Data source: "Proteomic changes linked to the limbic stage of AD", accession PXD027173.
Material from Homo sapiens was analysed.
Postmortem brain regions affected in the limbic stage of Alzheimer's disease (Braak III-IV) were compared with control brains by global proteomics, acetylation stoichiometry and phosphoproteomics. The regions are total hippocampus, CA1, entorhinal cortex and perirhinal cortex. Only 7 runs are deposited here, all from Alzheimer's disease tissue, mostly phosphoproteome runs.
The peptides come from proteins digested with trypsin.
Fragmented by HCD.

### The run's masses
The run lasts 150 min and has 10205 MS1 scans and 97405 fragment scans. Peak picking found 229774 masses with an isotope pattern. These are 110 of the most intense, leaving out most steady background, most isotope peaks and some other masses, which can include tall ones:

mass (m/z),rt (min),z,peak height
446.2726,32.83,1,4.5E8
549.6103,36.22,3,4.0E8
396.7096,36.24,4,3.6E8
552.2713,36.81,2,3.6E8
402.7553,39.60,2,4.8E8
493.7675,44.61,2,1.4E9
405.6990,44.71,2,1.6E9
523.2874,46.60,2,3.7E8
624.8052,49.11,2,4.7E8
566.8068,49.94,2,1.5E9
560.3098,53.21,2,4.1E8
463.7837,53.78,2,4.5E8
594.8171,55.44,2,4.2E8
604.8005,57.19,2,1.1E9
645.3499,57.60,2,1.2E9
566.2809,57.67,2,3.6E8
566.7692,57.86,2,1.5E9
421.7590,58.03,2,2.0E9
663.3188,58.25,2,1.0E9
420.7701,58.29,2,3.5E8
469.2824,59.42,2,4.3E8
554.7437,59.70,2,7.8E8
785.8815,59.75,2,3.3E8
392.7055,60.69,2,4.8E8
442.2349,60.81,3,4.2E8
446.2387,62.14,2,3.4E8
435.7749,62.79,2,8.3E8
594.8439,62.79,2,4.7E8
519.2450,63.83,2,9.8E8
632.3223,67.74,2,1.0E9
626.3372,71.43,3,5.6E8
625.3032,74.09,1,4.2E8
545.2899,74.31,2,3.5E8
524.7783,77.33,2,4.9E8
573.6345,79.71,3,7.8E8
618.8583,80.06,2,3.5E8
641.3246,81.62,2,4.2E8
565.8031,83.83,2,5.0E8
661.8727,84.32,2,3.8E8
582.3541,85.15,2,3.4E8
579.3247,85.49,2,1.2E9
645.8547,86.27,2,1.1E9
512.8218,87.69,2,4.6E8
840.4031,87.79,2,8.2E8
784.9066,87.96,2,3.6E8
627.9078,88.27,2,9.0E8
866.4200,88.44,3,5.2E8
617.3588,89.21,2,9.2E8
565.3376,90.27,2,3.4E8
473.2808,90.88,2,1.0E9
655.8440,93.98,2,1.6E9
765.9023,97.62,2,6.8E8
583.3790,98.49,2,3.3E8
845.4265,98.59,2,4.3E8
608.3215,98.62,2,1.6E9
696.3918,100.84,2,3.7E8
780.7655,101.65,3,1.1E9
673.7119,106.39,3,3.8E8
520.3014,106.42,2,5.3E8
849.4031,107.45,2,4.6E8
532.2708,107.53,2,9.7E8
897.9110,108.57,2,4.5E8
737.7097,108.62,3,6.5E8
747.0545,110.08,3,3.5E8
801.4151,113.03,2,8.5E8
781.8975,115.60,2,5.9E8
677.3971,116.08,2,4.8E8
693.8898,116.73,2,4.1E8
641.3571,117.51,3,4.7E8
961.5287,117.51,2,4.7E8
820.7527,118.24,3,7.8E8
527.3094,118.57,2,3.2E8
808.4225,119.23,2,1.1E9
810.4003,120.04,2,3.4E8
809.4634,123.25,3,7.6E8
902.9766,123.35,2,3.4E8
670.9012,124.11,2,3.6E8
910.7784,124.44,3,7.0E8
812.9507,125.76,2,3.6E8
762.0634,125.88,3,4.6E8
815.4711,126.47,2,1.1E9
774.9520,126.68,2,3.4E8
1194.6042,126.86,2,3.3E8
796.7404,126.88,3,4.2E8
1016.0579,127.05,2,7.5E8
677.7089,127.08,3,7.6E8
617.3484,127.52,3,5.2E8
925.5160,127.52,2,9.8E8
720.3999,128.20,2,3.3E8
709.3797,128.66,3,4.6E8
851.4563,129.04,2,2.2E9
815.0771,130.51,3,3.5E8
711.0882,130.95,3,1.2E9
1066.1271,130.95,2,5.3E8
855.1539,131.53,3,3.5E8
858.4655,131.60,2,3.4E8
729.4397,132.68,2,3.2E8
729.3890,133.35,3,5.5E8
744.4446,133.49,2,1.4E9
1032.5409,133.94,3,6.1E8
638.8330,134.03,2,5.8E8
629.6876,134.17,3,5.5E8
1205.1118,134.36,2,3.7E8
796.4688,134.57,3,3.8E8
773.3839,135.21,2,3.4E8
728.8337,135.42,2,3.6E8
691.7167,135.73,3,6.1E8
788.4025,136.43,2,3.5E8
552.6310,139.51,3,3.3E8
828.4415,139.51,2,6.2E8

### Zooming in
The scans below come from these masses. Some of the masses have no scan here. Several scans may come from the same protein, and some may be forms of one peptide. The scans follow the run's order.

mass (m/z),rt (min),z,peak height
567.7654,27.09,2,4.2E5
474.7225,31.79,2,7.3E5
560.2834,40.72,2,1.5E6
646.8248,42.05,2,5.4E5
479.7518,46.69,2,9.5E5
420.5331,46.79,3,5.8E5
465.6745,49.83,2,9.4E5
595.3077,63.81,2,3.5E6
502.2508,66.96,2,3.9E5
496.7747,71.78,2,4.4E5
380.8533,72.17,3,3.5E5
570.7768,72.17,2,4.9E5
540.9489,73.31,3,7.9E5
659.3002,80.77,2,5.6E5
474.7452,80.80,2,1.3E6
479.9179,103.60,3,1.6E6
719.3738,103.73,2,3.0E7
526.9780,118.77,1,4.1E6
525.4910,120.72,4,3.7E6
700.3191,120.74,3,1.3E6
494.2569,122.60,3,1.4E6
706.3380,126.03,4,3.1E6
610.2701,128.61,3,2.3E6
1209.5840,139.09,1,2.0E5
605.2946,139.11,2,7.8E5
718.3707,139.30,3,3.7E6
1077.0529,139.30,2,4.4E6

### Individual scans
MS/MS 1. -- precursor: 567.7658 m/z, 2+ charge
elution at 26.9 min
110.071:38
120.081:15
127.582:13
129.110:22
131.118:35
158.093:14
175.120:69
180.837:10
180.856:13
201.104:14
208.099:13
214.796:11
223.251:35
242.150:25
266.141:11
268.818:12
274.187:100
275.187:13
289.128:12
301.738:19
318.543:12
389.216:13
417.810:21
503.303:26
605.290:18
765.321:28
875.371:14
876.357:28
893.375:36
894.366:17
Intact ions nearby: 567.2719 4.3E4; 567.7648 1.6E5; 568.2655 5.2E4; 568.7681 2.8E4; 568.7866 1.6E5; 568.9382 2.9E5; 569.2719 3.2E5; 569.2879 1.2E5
Suggested sequence: IQQC[Carbamidomethyl]TDDVR (0.99)
Source protein: Coactosin-like protein (COTL1, Q14019)
Ion assignments: 175.12 y1, 274.19 y2, 389.22 y3, 605.29 y5, 765.32 y6, 893.38 y7, 242.15 b2, 158.09 y1-NH3, 875.37 y7-H2O, 876.36 y7-NH3

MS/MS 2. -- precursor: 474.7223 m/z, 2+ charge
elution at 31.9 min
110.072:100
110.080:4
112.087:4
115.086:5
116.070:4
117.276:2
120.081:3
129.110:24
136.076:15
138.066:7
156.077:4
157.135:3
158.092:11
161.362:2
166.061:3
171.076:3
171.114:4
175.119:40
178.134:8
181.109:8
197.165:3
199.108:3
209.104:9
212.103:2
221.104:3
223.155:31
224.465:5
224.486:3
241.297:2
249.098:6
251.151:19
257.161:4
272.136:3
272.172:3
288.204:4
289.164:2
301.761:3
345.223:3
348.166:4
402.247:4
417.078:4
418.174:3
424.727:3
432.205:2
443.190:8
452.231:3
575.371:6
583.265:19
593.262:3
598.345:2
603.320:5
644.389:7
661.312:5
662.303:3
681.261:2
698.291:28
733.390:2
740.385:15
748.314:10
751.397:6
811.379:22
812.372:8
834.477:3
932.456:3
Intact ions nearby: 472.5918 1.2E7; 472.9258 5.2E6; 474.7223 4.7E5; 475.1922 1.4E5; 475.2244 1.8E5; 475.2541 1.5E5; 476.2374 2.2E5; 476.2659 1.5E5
Suggested sequence: HLDMYNR (0.99)
Source protein: NADH dehydrogenase [ubiquinone] 1 beta subcomplex subunit 8, mitochondrial (NDUFB8, O95169)
Ion assignments: 175.12 y1, 289.16 y2, 452.23 y3, 583.27 y4, 698.29 y5, 811.38 y6, 251.15 b2, 158.09 y1-NH3, 272.14 y2-NH3, 681.26 y5-NH3, 348.17 b3-H2O, 223.16 a2, 110.07 imm(H), 112.09 imm(R-NH3), 136.08 imm(Y)

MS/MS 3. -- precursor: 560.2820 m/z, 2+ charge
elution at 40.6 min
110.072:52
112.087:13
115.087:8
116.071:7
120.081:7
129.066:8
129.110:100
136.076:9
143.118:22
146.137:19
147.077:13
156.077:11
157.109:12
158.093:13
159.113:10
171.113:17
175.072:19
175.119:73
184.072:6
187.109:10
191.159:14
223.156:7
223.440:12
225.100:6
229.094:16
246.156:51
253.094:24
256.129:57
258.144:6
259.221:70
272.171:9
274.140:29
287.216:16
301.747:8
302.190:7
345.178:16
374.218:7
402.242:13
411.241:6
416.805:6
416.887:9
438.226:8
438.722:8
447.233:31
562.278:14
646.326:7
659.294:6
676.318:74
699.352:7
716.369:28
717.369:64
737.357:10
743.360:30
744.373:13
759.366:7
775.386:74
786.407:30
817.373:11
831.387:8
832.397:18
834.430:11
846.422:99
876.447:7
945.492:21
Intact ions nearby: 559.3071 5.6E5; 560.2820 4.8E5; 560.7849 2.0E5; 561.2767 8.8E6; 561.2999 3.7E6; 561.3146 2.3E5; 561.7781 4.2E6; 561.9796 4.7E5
Suggested sequence: SSVAVNNC[Carbamidomethyl]IR (0.99)
Source protein: Amyloid beta precursor protein binding family B member 1 (APBB1, O00213) (or a close relative)
Ion assignments: 175.12 y1, 562.28 y4, 676.32 y5, 775.39 y6, 846.42 y7, 945.49 y8, 175.07 b2, 274.14 b3, 345.18 b4, 157.11 y1-H2O, 158.09 y1-NH3, 659.29 y5-NH3, 256.13 b3-H2O, 147.08 a2, 258.14 int SVA, 112.09 imm(R-NH3)

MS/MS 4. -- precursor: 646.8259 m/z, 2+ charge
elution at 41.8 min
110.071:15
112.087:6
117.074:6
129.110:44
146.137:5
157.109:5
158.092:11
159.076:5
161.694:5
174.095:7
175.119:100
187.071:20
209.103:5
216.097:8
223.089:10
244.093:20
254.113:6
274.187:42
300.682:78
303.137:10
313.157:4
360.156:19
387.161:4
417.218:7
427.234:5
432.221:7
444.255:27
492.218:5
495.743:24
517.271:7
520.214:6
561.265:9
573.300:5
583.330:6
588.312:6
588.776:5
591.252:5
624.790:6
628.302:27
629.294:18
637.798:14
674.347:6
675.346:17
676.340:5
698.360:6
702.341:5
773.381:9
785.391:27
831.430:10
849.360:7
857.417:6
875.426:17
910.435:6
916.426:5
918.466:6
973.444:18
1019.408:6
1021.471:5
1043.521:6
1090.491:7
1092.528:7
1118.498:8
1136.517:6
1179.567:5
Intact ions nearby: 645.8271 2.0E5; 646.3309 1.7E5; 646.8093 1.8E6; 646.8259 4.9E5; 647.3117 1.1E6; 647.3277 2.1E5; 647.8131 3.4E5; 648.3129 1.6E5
Suggested sequence: ISSSSGVSGVGAER (0.99)
Source protein: Calcium/calmodulin-dependent protein kinase type 1D (CAMK1D, Q8IU85)
Ion assignments: 175.12 y1, 432.22 y4, 588.31 y6, 675.35 y7, 831.43 y9, 1092.53 y12, 1179.57 y13, 918.47 b11, 157.11 y1-H2O, 158.09 y1-NH3, 112.09 imm(R-NH3)

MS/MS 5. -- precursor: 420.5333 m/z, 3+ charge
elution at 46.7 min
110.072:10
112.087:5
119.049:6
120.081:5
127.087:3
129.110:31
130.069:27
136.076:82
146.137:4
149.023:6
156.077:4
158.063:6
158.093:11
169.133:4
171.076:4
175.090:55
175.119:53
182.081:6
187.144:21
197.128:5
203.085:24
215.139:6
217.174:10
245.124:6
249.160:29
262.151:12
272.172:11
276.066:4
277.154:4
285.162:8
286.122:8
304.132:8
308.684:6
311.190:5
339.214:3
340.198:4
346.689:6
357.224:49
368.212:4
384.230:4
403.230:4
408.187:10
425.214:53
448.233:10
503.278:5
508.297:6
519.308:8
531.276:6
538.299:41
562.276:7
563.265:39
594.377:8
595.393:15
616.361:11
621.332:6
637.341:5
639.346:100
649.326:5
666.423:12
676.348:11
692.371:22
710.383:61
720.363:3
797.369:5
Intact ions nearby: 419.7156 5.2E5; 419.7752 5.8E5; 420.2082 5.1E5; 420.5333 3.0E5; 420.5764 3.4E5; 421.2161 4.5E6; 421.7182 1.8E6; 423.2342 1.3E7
Suggested sequence: IGEYC[Carbamidomethyl]EHVPR (0.65)
Source protein: AP-3 complex subunit beta-2 (AP3B2, Q13367), if the peptide is right
Ion assignments: 175.12 y1, 272.17 y2, 508.30 y4, 637.34 y5, 797.37 y6, 158.09 y1-NH3, 110.07 imm(H), 112.09 imm(R-NH3), 136.08 imm(Y)

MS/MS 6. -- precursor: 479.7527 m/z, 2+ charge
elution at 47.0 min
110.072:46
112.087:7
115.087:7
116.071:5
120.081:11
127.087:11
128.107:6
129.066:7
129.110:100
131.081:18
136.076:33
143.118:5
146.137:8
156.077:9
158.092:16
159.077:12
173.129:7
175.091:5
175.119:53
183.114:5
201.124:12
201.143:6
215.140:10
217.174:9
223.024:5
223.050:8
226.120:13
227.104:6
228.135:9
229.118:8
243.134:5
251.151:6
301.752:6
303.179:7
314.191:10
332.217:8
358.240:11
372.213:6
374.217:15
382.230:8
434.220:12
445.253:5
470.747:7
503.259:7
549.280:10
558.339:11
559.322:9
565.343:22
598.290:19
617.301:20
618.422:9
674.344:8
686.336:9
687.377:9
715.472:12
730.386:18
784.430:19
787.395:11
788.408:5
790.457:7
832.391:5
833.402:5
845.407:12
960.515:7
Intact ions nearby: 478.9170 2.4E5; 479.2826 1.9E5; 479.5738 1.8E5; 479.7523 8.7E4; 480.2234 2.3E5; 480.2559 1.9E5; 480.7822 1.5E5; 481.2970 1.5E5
Suggested sequence: LDINEGAAR (0.98)
Source protein: EF-hand domain-containing protein D1 (EFHD1, Q9BUP0)
Ion assignments: 175.12 y1, 374.22 y4, 503.26 y5, 617.30 y6, 730.39 y7, 845.41 y8, 229.12 b2, 158.09 y1-NH3, 201.12 a2, 470.75 precursor-H2O^2, 112.09 imm(R-NH3)

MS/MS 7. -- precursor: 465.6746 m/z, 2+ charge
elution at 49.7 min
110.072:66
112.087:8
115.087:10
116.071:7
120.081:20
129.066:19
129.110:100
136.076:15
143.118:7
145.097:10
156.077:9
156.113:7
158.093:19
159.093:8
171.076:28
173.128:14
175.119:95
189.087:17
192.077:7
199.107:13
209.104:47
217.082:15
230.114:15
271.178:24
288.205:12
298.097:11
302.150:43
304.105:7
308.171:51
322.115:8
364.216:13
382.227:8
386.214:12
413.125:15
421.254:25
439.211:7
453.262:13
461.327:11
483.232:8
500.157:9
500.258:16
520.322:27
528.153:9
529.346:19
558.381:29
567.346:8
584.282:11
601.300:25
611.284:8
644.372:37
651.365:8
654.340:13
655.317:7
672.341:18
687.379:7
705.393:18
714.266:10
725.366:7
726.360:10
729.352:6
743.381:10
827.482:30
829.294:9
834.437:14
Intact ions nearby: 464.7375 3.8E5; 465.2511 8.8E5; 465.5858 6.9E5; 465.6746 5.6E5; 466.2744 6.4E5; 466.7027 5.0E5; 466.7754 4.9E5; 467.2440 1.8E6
Suggested sequence: TDDC[Carbamidomethyl]HPW (0.50)
Source protein: Aspartate aminotransferase, cytoplasmic (GOT1, P17174), if the peptide is right
Ion assignments: 302.15 y2, 439.21 y3, 714.27 y5, 829.29 y6, 217.08 b2, 189.09 a2, 110.07 imm(H), 159.09 imm(W)

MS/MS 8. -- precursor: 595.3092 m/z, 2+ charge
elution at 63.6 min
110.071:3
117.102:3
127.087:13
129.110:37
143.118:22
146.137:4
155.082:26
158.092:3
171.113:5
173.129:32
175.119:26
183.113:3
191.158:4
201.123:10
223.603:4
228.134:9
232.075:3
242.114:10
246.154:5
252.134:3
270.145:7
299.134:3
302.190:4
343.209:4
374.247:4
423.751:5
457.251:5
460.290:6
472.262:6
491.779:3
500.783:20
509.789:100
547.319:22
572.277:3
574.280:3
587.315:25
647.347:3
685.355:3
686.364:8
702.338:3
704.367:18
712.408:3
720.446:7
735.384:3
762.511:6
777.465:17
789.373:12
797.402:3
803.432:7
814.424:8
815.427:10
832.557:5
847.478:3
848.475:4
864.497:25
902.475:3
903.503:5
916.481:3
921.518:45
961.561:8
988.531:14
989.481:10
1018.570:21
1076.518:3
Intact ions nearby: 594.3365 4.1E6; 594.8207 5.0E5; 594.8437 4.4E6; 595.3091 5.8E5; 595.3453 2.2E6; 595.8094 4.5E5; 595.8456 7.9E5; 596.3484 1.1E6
Suggested sequence: LSSLSDPVSER (0.99)
Source protein: Sorbin and SH3 domain-containing protein 1 (SORBS1, Q9BX66)
Ion assignments: 175.12 y1, 587.32 y5, 702.34 y6, 789.37 y7, 989.48 y9, 1076.52 y10, 201.12 b2, 158.09 y1-NH3, 183.11 b2-H2O, 270.15 b3-H2O, 173.13 a2

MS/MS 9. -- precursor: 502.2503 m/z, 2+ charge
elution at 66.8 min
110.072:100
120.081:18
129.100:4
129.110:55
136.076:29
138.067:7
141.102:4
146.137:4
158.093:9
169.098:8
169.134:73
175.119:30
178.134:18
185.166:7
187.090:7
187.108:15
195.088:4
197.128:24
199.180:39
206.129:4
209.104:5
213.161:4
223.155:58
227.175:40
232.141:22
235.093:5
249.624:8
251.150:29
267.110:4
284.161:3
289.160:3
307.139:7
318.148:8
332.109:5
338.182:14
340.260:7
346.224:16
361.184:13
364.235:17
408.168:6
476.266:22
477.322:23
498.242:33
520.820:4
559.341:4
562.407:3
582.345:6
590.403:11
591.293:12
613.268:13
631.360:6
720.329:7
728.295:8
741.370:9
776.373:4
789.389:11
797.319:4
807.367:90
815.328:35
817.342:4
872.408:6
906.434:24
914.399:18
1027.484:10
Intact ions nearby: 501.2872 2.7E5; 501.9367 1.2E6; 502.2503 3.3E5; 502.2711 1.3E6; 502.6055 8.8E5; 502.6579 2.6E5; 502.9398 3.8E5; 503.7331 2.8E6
Suggested sequence: PVSEDMLGR (0.99)
Source protein: V-type proton ATPase subunit B, brain isoform (ATP6V1B2, P21281) (or a close relative)
Ion assignments: 175.12 y1, 232.14 y2, 476.27 y4, 591.29 y5, 720.33 y6, 807.37 y7, 906.43 y8, 197.13 b2, 284.16 b3, 158.09 y1-NH3, 169.13 a2, 332.11 int SED

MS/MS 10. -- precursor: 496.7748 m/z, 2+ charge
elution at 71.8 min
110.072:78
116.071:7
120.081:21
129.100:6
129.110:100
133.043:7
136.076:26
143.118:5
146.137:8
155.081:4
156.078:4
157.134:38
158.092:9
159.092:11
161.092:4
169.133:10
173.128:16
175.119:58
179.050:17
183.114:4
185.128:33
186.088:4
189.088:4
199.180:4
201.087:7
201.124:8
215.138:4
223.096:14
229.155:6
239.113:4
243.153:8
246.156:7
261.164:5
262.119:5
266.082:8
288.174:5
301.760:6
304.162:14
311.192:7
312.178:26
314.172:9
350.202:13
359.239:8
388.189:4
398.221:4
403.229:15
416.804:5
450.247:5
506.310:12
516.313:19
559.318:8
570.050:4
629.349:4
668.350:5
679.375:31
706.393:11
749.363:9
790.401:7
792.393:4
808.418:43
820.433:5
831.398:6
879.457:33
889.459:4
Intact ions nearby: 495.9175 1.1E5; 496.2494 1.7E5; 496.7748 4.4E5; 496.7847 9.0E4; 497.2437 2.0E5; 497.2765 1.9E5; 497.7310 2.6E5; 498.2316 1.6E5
Suggested sequence: LAEYLVER (0.99)
Source protein: Neuron navigator 1 (NAV1, Q8NEY1)
Ion assignments: 175.12 y1, 304.16 y2, 403.23 y3, 516.31 y4, 679.38 y5, 808.42 y6, 879.46 y7, 185.13 b2, 314.17 b3, 158.09 y1-NH3, 790.40 y6-H2O, 157.13 a2, 136.08 imm(Y)

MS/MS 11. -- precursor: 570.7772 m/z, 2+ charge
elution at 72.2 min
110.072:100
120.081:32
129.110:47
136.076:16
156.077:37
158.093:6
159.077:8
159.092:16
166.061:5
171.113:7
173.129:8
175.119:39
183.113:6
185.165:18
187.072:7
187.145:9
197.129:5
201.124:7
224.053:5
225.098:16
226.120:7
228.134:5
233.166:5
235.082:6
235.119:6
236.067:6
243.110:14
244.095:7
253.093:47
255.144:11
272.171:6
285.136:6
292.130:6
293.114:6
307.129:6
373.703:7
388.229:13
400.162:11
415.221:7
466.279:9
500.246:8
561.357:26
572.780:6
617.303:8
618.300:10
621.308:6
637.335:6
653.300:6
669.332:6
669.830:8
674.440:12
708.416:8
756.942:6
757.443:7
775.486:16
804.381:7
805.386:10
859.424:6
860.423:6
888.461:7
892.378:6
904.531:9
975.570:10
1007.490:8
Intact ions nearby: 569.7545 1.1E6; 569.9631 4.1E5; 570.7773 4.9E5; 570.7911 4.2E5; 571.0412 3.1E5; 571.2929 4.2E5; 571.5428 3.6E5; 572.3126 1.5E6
Suggested sequence: DHFQLGSLSH (0.99)
Source protein: AP-3 complex subunit beta-2 (AP3B2, Q13367)
Ion assignments: 156.08 y1, 243.11 y2, 500.25 y5, 888.46 y8, 253.09 b2, 400.16 b3, 235.08 b2-H2O, 225.10 a2, 110.07 imm(H), 120.08 imm(F)

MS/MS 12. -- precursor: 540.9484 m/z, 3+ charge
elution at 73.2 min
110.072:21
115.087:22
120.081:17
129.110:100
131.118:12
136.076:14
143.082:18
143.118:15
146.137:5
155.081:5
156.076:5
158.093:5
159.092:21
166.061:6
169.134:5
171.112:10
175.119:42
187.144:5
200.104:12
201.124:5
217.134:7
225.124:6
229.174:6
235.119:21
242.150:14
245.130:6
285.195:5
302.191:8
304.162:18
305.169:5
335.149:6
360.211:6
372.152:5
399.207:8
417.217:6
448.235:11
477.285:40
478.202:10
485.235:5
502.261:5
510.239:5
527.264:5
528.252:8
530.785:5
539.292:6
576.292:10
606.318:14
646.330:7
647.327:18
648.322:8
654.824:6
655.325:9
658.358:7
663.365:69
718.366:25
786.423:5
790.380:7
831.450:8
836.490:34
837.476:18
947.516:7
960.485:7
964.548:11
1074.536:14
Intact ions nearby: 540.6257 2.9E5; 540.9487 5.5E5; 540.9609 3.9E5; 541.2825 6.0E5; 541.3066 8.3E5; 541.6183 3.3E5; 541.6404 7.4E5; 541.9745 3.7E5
Suggested sequence: AAGLPHNEIAAQIC[Carbamidomethyl]R (0.99)
Source protein: V-type proton ATPase subunit B, brain isoform (ATP6V1B2, P21281) (or a close relative)
Ion assignments: 175.12 y1, 335.15 y2, 448.24 y3, 576.29 y4, 647.33 y5, 718.37 y6, 831.45 y7, 960.49 y8, 1074.54 y9, 654.82 y11^2, 143.08 b2, 200.10 b3, 790.38 b8, 158.09 y1-NH3, 115.09 a2, 242.15 int AGL, 478.20 int PHNE, 110.07 imm(H), 655.33 y11^2 M+1

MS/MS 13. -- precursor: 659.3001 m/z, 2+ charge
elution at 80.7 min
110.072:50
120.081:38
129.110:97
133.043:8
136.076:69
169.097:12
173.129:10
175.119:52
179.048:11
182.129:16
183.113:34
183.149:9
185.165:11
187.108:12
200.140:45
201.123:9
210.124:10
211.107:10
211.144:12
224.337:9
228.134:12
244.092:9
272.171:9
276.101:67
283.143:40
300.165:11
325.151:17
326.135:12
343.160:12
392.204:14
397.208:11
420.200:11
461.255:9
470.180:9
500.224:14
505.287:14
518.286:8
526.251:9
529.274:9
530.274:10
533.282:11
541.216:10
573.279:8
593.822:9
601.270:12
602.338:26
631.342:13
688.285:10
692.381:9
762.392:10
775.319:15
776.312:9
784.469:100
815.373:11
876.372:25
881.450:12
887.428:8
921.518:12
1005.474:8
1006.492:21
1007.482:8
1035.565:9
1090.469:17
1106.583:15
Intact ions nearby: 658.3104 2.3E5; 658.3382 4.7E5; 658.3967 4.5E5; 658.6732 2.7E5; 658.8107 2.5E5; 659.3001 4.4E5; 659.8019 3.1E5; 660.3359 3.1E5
Suggested sequence: QVDVTSFAGHPC[Carbamidomethyl] (0.99)
Source protein: Agrin (AGRN, O00468)
Ion assignments: 179.05 y1, 276.10 y2, 470.18 y4, 541.22 y5, 688.29 y6, 775.32 y7, 876.37 y8, 1090.47 y10, 228.13 b2, 343.16 b3, 210.12 b2-H2O, 211.11 b2-NH3, 325.15 b3-H2O, 326.14 b3-NH3, 526.25 b5-NH3, 887.43 b9-H2O, 200.14 a2, 110.07 imm(H), 120.08 imm(F), 133.04 imm(C(cam))

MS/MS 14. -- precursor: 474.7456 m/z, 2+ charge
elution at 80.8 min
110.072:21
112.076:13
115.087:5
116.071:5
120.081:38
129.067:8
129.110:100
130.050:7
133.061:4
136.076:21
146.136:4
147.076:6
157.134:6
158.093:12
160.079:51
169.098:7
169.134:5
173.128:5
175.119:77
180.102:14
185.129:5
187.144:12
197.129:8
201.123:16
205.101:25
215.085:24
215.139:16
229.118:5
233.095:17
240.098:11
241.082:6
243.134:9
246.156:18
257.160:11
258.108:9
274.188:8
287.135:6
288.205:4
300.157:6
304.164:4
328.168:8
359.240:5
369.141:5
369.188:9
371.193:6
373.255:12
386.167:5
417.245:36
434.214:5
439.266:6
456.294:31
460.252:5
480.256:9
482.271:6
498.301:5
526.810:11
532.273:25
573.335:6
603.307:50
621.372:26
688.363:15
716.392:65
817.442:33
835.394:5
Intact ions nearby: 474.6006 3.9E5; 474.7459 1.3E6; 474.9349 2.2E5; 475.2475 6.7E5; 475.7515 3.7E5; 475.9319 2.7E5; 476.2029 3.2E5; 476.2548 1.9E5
Suggested sequence: MTLADIER (0.99)
Source protein: Electrogenic aspartate/glutamate antiporter SLC25A13, mitochondrial (SLC25A13, Q9UJS0)
Ion assignments: 175.12 y1, 304.16 y2, 417.25 y3, 532.27 y4, 603.31 y5, 716.39 y6, 817.44 y7, 233.10 b2, 158.09 y1-NH3, 287.14 y2-NH3, 215.09 b2-H2O, 328.17 b3-H2O, 205.10 a2, 300.16 int LAD

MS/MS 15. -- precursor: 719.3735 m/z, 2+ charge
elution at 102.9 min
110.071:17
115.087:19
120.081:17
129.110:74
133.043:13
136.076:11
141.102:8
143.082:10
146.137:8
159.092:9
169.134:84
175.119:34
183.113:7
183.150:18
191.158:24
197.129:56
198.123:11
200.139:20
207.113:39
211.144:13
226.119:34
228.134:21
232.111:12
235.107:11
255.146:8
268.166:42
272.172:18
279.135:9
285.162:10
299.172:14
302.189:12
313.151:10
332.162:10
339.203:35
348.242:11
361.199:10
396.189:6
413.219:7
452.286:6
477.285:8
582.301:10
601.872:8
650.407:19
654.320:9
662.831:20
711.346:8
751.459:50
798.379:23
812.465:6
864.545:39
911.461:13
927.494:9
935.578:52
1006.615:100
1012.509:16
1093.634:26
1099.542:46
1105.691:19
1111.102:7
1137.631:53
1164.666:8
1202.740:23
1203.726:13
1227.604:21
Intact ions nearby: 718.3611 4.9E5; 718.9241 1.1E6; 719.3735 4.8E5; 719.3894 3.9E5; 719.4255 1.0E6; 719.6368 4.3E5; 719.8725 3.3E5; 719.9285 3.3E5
Suggested sequence: IPQSTLSEFYPR (0.99)
Source protein: V-type proton ATPase subunit B, brain isoform (ATP6V1B2, P21281)
Ion assignments: 175.12 y1, 272.17 y2, 582.30 y4, 711.35 y5, 798.38 y6, 911.46 y7, 1012.51 y8, 1099.54 y9, 1227.60 y10, 662.83 y11^2, 211.14 b2, 339.20 b3, 255.15 y2-NH3, 654.32 y11-NH3^2, 183.15 a2, 313.15 int PQS, 120.08 imm(F), 136.08 imm(Y)

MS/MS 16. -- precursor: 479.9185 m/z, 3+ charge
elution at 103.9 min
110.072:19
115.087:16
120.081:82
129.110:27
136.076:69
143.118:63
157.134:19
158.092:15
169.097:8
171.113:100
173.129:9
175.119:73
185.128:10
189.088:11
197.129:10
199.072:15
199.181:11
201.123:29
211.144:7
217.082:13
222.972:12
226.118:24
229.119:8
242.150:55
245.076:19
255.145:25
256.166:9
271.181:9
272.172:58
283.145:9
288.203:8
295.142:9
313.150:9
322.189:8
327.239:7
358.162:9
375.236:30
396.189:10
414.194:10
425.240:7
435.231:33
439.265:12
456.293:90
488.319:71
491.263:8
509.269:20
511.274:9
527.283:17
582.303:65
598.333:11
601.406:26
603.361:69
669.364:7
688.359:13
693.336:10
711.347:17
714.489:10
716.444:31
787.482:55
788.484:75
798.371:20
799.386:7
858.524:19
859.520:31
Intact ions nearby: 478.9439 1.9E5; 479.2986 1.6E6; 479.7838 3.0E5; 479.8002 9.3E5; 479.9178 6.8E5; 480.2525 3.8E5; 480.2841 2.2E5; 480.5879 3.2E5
The same neutral mass as scan 15, at another charge. Recurring here: that scan's b2, y1, y2, y4, y5 and y6.
Suggested sequence: IPQSTLSEFYPR (0.99)
Source protein: V-type proton ATPase subunit B, brain isoform (ATP6V1B2, P21281)
Ion assignments: 175.12 y1, 272.17 y2, 435.23 y3, 582.30 y4, 711.35 y5, 798.37 y6, 211.14 b2, 527.28 b5, 158.09 y1-NH3, 255.15 y2-NH3, 283.15 y4-NH3^2, 693.34 y5-H2O, 509.27 b5-H2O, 295.14 int PQS-H2O, 313.15 int PQS, 120.08 imm(F), 136.08 imm(Y)
Probably mixed in: EDLILSLR, charge 2, m/z 479.78; its peaks: 245.08 b2, 288.20 y2, 358.16 b3, 375.24 y3, 488.32 y4, 601.41 y5, 714.49 y6

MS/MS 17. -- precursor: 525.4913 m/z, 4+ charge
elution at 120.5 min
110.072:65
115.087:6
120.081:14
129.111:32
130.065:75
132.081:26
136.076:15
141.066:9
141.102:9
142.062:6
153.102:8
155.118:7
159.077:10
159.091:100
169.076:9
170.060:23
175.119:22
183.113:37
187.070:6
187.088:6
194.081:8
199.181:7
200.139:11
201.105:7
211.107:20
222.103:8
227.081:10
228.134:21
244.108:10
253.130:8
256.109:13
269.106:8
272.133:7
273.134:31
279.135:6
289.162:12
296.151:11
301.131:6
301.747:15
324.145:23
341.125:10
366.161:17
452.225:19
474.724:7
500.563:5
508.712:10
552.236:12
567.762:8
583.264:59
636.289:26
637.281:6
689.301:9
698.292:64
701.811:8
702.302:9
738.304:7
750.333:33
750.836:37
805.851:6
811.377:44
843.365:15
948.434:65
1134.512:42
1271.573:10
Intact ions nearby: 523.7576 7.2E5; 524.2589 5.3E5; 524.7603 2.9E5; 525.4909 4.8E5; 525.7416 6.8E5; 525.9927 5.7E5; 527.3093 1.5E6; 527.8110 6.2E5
Against scan 2, this peptide measures about 1150.51 Da heavier. The peaks in common include that scan's y1, y2, y3, y4, y5 and y6.
Suggested sequence: LNWGEPMHWHLDMYNR (0.99)
Source protein: NADH dehydrogenase [ubiquinone] 1 beta subcomplex subunit 8, mitochondrial (NDUFB8, O95169)
Ion assignments: 175.12 y1, 289.16 y2, 452.23 y3, 583.26 y4, 698.29 y5, 811.38 y6, 948.43 y7, 474.72 y7^2, 1134.51 y8, 567.76 y8^2, 1271.57 y9, 636.29 y9^2, 701.81 y10^2, 750.33 y11^2, 500.56 y11^3, 843.37 y13^2, 228.13 b2, 272.13 y2-NH3, 805.85 y12-H2O^2, 211.11 b2-NH3, 200.14 a2, 159.08 int GE-CO, 187.07 int GE, 244.11 int WG, 269.11 int MH, 273.13 int NW-CO, 296.15 int HW-CO, 301.13 int NW, 324.15 int HW, 366.16 int PMH, 552.24 int PMHW, 689.30 int PMHWH, 110.07 imm(H), 136.08 imm(Y), 159.09 imm(W), 750.84 y11^2 M+1

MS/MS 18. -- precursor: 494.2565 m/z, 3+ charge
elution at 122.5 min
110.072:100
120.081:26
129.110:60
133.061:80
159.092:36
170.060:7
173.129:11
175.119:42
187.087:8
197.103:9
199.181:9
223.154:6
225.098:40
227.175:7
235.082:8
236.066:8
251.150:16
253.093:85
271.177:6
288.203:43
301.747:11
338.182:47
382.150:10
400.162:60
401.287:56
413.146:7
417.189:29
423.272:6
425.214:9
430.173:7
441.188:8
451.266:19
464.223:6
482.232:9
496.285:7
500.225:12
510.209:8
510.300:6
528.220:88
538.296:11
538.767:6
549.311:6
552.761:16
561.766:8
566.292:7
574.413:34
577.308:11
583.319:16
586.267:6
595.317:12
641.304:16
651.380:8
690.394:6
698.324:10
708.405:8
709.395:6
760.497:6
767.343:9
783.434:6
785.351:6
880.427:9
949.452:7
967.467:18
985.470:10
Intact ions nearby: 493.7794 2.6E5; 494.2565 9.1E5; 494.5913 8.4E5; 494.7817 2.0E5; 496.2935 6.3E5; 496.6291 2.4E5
Relative to scan 11, the neutral mass is about 340.21 Da heavier. The peaks in common include scan 11's b2 and b3. Moved by the same mass: scan 11's y1 to 496.29 (y4 here), y2 to 583.32 (y5 here).
Suggested sequence: DHFQLGSLSHLLN (0.99)
Source protein: AP-3 complex subunit beta-2 (AP3B2, Q13367)
Ion assignments: 133.06 y1, 496.29 y4, 583.32 y5, 783.43 y7, 253.09 b2, 400.16 b3, 528.22 b4, 641.30 b5, 698.32 b6, 785.35 b7, 985.47 b9, 561.77 b10^2, 566.29 y5-NH3, 235.08 b2-H2O, 382.15 b3-H2O, 510.21 b4-H2O, 767.34 b7-H2O, 880.43 b8-H2O, 967.47 b9-H2O, 552.76 b10-H2O^2, 225.10 a2, 500.23 a4, 199.18 int LL-CO, 223.15 int HL-CO, 227.18 int LL, 251.15 int HL, 338.18 int LSH, 425.21 int SLSH, 451.27 int LSHL, 110.07 imm(H), 120.08 imm(F)

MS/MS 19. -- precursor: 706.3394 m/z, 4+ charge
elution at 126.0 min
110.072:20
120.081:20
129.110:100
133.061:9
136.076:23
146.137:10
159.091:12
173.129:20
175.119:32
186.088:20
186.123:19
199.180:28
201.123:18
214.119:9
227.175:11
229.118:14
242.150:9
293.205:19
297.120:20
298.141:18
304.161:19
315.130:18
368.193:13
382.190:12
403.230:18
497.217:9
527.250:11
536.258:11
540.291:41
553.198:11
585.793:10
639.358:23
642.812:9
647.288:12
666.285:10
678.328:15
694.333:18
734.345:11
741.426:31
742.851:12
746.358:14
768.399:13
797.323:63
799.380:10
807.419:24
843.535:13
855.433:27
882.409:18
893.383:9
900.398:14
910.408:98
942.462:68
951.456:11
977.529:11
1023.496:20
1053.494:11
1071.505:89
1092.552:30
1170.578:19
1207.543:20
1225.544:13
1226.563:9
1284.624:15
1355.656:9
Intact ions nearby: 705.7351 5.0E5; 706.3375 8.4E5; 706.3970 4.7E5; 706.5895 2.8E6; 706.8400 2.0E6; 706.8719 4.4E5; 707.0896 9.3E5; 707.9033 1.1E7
Suggested sequence: MIHDQGDLIDSIEANVESSEVHVER (0.99)
Source protein: Syntaxin-12 (STX12, Q86Y82)
Ion assignments: 175.12 y1, 304.16 y2, 403.23 y3, 540.29 y4, 639.36 y5, 768.40 y6, 855.43 y7, 942.46 y8, 1071.51 y9, 536.26 y9^2, 1170.58 y10, 585.79 y10^2, 1284.62 y11, 642.81 y11^2, 1355.66 y12, 678.33 y12^2, 742.85 y13^2, 382.19 b3, 497.22 b4, 797.32 b7, 910.41 b8, 1023.50 b9, 1225.54 b11, 734.35 b13^2, 1053.49 y9-H2O, 527.25 y9-H2O^2, 893.38 b8-NH3, 1207.54 b11-H2O, 882.41 a8, 173.13 int SI-CO, 186.09 int QG, 186.12 int NV-CO, 199.18 int LI-CO, 201.12 int SI, 214.12 int NV, 227.18 int LI, 229.12 int DL, 297.12 int EAN-H2O, 315.13 int EAN, 110.07 imm(H)

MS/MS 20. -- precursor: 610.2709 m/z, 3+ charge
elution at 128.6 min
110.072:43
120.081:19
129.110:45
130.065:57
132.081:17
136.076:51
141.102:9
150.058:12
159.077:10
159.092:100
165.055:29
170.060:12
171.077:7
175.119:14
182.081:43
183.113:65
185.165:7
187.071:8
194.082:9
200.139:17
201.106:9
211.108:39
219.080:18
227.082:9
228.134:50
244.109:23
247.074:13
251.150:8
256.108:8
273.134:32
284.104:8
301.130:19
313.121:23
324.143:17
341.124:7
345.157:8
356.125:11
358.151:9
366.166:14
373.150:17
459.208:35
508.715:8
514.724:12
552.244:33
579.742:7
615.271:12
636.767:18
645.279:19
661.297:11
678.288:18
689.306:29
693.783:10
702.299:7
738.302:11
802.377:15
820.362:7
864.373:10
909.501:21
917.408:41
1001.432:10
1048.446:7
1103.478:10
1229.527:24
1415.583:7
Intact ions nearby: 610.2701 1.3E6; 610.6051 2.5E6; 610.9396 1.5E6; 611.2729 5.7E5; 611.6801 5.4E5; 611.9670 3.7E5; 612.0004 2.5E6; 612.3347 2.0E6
Relative to scan 17, the neutral mass is about 270.15 Da lighter. The peaks in common include that scan's b2. Shifted by that mass: scan 17's y3 to 182.08 (y1 here), y4 to 313.12 (y2 here), y7 to 678.29 (y5 here), y8 to 864.37 (y6 here), y9 to 1001.43 (y7 here).
Suggested sequence: LNWGEPMHWHLDMY (0.99)
Source protein: NADH dehydrogenase [ubiquinone] 1 beta subcomplex subunit 8, mitochondrial (NDUFB8, O95169)
Ion assignments: 182.08 y1, 313.12 y2, 678.29 y5, 864.37 y6, 1001.43 y7, 1229.53 y9, 615.27 y9^2, 1415.58 y11, 228.13 b2, 211.11 b2-NH3, 200.14 a2, 358.15 int NWG, 373.15 int WGE, 802.38 int PMHWHL, 110.07 imm(H), 136.08 imm(Y), 159.09 imm(W)

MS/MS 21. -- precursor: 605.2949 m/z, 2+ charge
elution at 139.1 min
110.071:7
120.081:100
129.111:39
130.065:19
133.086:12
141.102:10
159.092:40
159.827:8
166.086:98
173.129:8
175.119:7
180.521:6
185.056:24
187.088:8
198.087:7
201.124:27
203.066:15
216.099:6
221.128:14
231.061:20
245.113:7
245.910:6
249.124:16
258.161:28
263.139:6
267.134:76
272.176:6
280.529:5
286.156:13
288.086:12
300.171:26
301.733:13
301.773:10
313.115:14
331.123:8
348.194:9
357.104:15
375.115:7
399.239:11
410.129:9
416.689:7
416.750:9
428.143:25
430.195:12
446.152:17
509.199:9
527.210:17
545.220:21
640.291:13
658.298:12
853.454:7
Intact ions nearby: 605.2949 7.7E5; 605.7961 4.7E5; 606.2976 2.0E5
Suggested sequence: DDGSAVIWVTF (0.99)
Source protein: Coactosin-like protein (COTL1, Q14019)
Ion assignments: 166.09 y1, 267.13 y2, 231.06 b2, 288.09 b3, 375.12 b4, 446.15 b5, 545.22 b6, 658.30 b7, 249.12 y2-H2O, 348.19 y3-H2O, 357.10 b4-H2O, 428.14 b5-H2O, 527.21 b6-H2O, 640.29 b7-H2O, 203.07 a2, 173.13 int VT-CO, 198.09 int GSA-H2O, 201.12 int VT, 216.10 int GSA, 258.16 int WV-CO, 272.18 int IW-CO, 286.16 int WV, 300.17 int IW, 331.12 int DGSA, 399.24 int VIW, 120.08 imm(F), 159.09 imm(W)

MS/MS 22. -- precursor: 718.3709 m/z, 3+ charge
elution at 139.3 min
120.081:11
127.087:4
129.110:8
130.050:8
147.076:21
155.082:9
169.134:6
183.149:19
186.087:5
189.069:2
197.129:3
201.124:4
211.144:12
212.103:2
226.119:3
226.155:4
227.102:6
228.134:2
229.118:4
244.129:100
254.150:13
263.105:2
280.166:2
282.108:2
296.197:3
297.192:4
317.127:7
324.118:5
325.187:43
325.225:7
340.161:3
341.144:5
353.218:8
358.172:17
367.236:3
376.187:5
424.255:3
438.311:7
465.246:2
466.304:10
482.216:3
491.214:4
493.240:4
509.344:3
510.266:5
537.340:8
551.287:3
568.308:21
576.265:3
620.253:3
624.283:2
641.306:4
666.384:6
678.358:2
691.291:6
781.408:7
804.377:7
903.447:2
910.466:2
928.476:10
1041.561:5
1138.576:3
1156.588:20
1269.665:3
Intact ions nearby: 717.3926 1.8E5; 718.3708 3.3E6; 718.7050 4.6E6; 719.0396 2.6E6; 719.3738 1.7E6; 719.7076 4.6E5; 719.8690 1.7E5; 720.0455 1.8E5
Suggested sequence: GPVVLAEDFLDIMGQPINPQ (0.99)
Source protein: V-type proton ATPase subunit B, brain isoform (ATP6V1B2, P21281)
Ion assignments: 147.08 y1, 244.13 y2, 358.17 y3, 568.31 y5, 155.08 b2, 254.15 b3, 353.22 b4, 466.30 b5, 537.34 b6, 666.38 b7, 781.41 b8, 928.48 b9, 1041.56 b10, 1156.59 b11, 1269.67 b12, 130.05 y1-NH3, 226.12 y2-H2O, 227.10 y2-NH3, 340.16 y3-H2O, 341.14 y3-NH3, 551.29 y5-NH3, 910.47 b9-H2O, 1138.58 b11-H2O, 127.09 a2, 226.16 a3, 325.23 a4, 509.34 a6, 169.13 int PV-CO, 183.15 int PI-CO, 186.09 int GQ, 189.07 int MG, 197.13 int PV, 201.12 int LD-CO, 211.14 int PI, 212.10 int NP, 228.13 int IN, 229.12 int LD, 263.11 int DF, 296.20 int PVV, 317.13 int MGQ, 325.19 int PIN, 376.19 int DFL, 491.21 int DFLD, 120.08 imm(F)

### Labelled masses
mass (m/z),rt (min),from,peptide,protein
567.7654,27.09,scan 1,IQQC[Carbamidomethyl]TDDVR,COTL1
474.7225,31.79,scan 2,HLDMYNR,NDUFB8
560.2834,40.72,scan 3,SSVAVNNC[Carbamidomethyl]IR,APBB1 (or a close relative)
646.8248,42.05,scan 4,ISSSSGVSGVGAER,CAMK1D
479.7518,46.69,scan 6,LDINEGAAR,EFHD1
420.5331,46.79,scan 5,IGEYC[Carbamidomethyl]EHVPR (uncertain),"AP3B2, if the peptide is right"
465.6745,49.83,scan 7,TDDC[Carbamidomethyl]HPW (uncertain),"GOT1, if the peptide is right"
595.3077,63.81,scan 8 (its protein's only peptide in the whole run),LSSLSDPVSER,SORBS1 (rests on one peptide)
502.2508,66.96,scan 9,PVSEDMLGR,ATP6V1B2 (or a close relative)
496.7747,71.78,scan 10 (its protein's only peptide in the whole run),LAEYLVER,NAV1 (rests on one peptide)
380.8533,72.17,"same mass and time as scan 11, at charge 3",DHFQLGSLSH,AP3B2
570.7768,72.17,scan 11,DHFQLGSLSH,AP3B2
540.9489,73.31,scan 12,AAGLPHNEIAAQIC[Carbamidomethyl]R,ATP6V1B2 (or a close relative)
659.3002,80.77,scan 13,QVDVTSFAGHPC[Carbamidomethyl],AGRN
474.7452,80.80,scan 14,MTLADIER,SLC25A13
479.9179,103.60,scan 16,IPQSTLSEFYPR,ATP6V1B2
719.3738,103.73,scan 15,IPQSTLSEFYPR,ATP6V1B2
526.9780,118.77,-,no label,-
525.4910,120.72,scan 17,LNWGEPMHWHLDMYNR,NDUFB8
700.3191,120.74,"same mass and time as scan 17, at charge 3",LNWGEPMHWHLDMYNR,NDUFB8
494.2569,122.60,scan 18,DHFQLGSLSHLLN,AP3B2
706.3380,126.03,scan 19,MIHDQGDLIDSIEANVESSEVHVER,STX12
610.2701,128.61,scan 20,LNWGEPMHWHLDMY,NDUFB8
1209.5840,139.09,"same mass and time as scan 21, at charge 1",DDGSAVIWVTF,COTL1
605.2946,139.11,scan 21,DDGSAVIWVTF,COTL1
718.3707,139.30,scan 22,GPVVLAEDFLDIMGQPINPQ,ATP6V1B2
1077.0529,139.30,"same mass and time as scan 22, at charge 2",GPVVLAEDFLDIMGQPINPQ,ATP6V1B2

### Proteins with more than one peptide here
- Scans 1 and 21: 2 peptides of Coactosin-like protein (COTL1, Q14019). These scans cover residues 19-29 and 49-57 of its 142 residues.
- Scans 2, 17 and 20: 3 peptides of NADH dehydrogenase [ubiquinone] 1 beta subcomplex subunit 8, mitochondrial (NDUFB8, O95169). These scans cover residues 99-114 of its 186 residues.
- Scans 9, 12, 15, 16 and 22: 4 peptides of V-type proton ATPase subunit B, brain isoform (ATP6V1B2, P21281). These scans cover residues 122-130, 142-161, 194-208 and 495-506 of its 511 residues. 2 of the peptides could also come from a close relative.
- Scans 11 and 18: 2 peptides of AP-3 complex subunit beta-2 (AP3B2, Q13367). These scans cover residues 620-632 of its 1082 residues. Scan 5 may belong here too.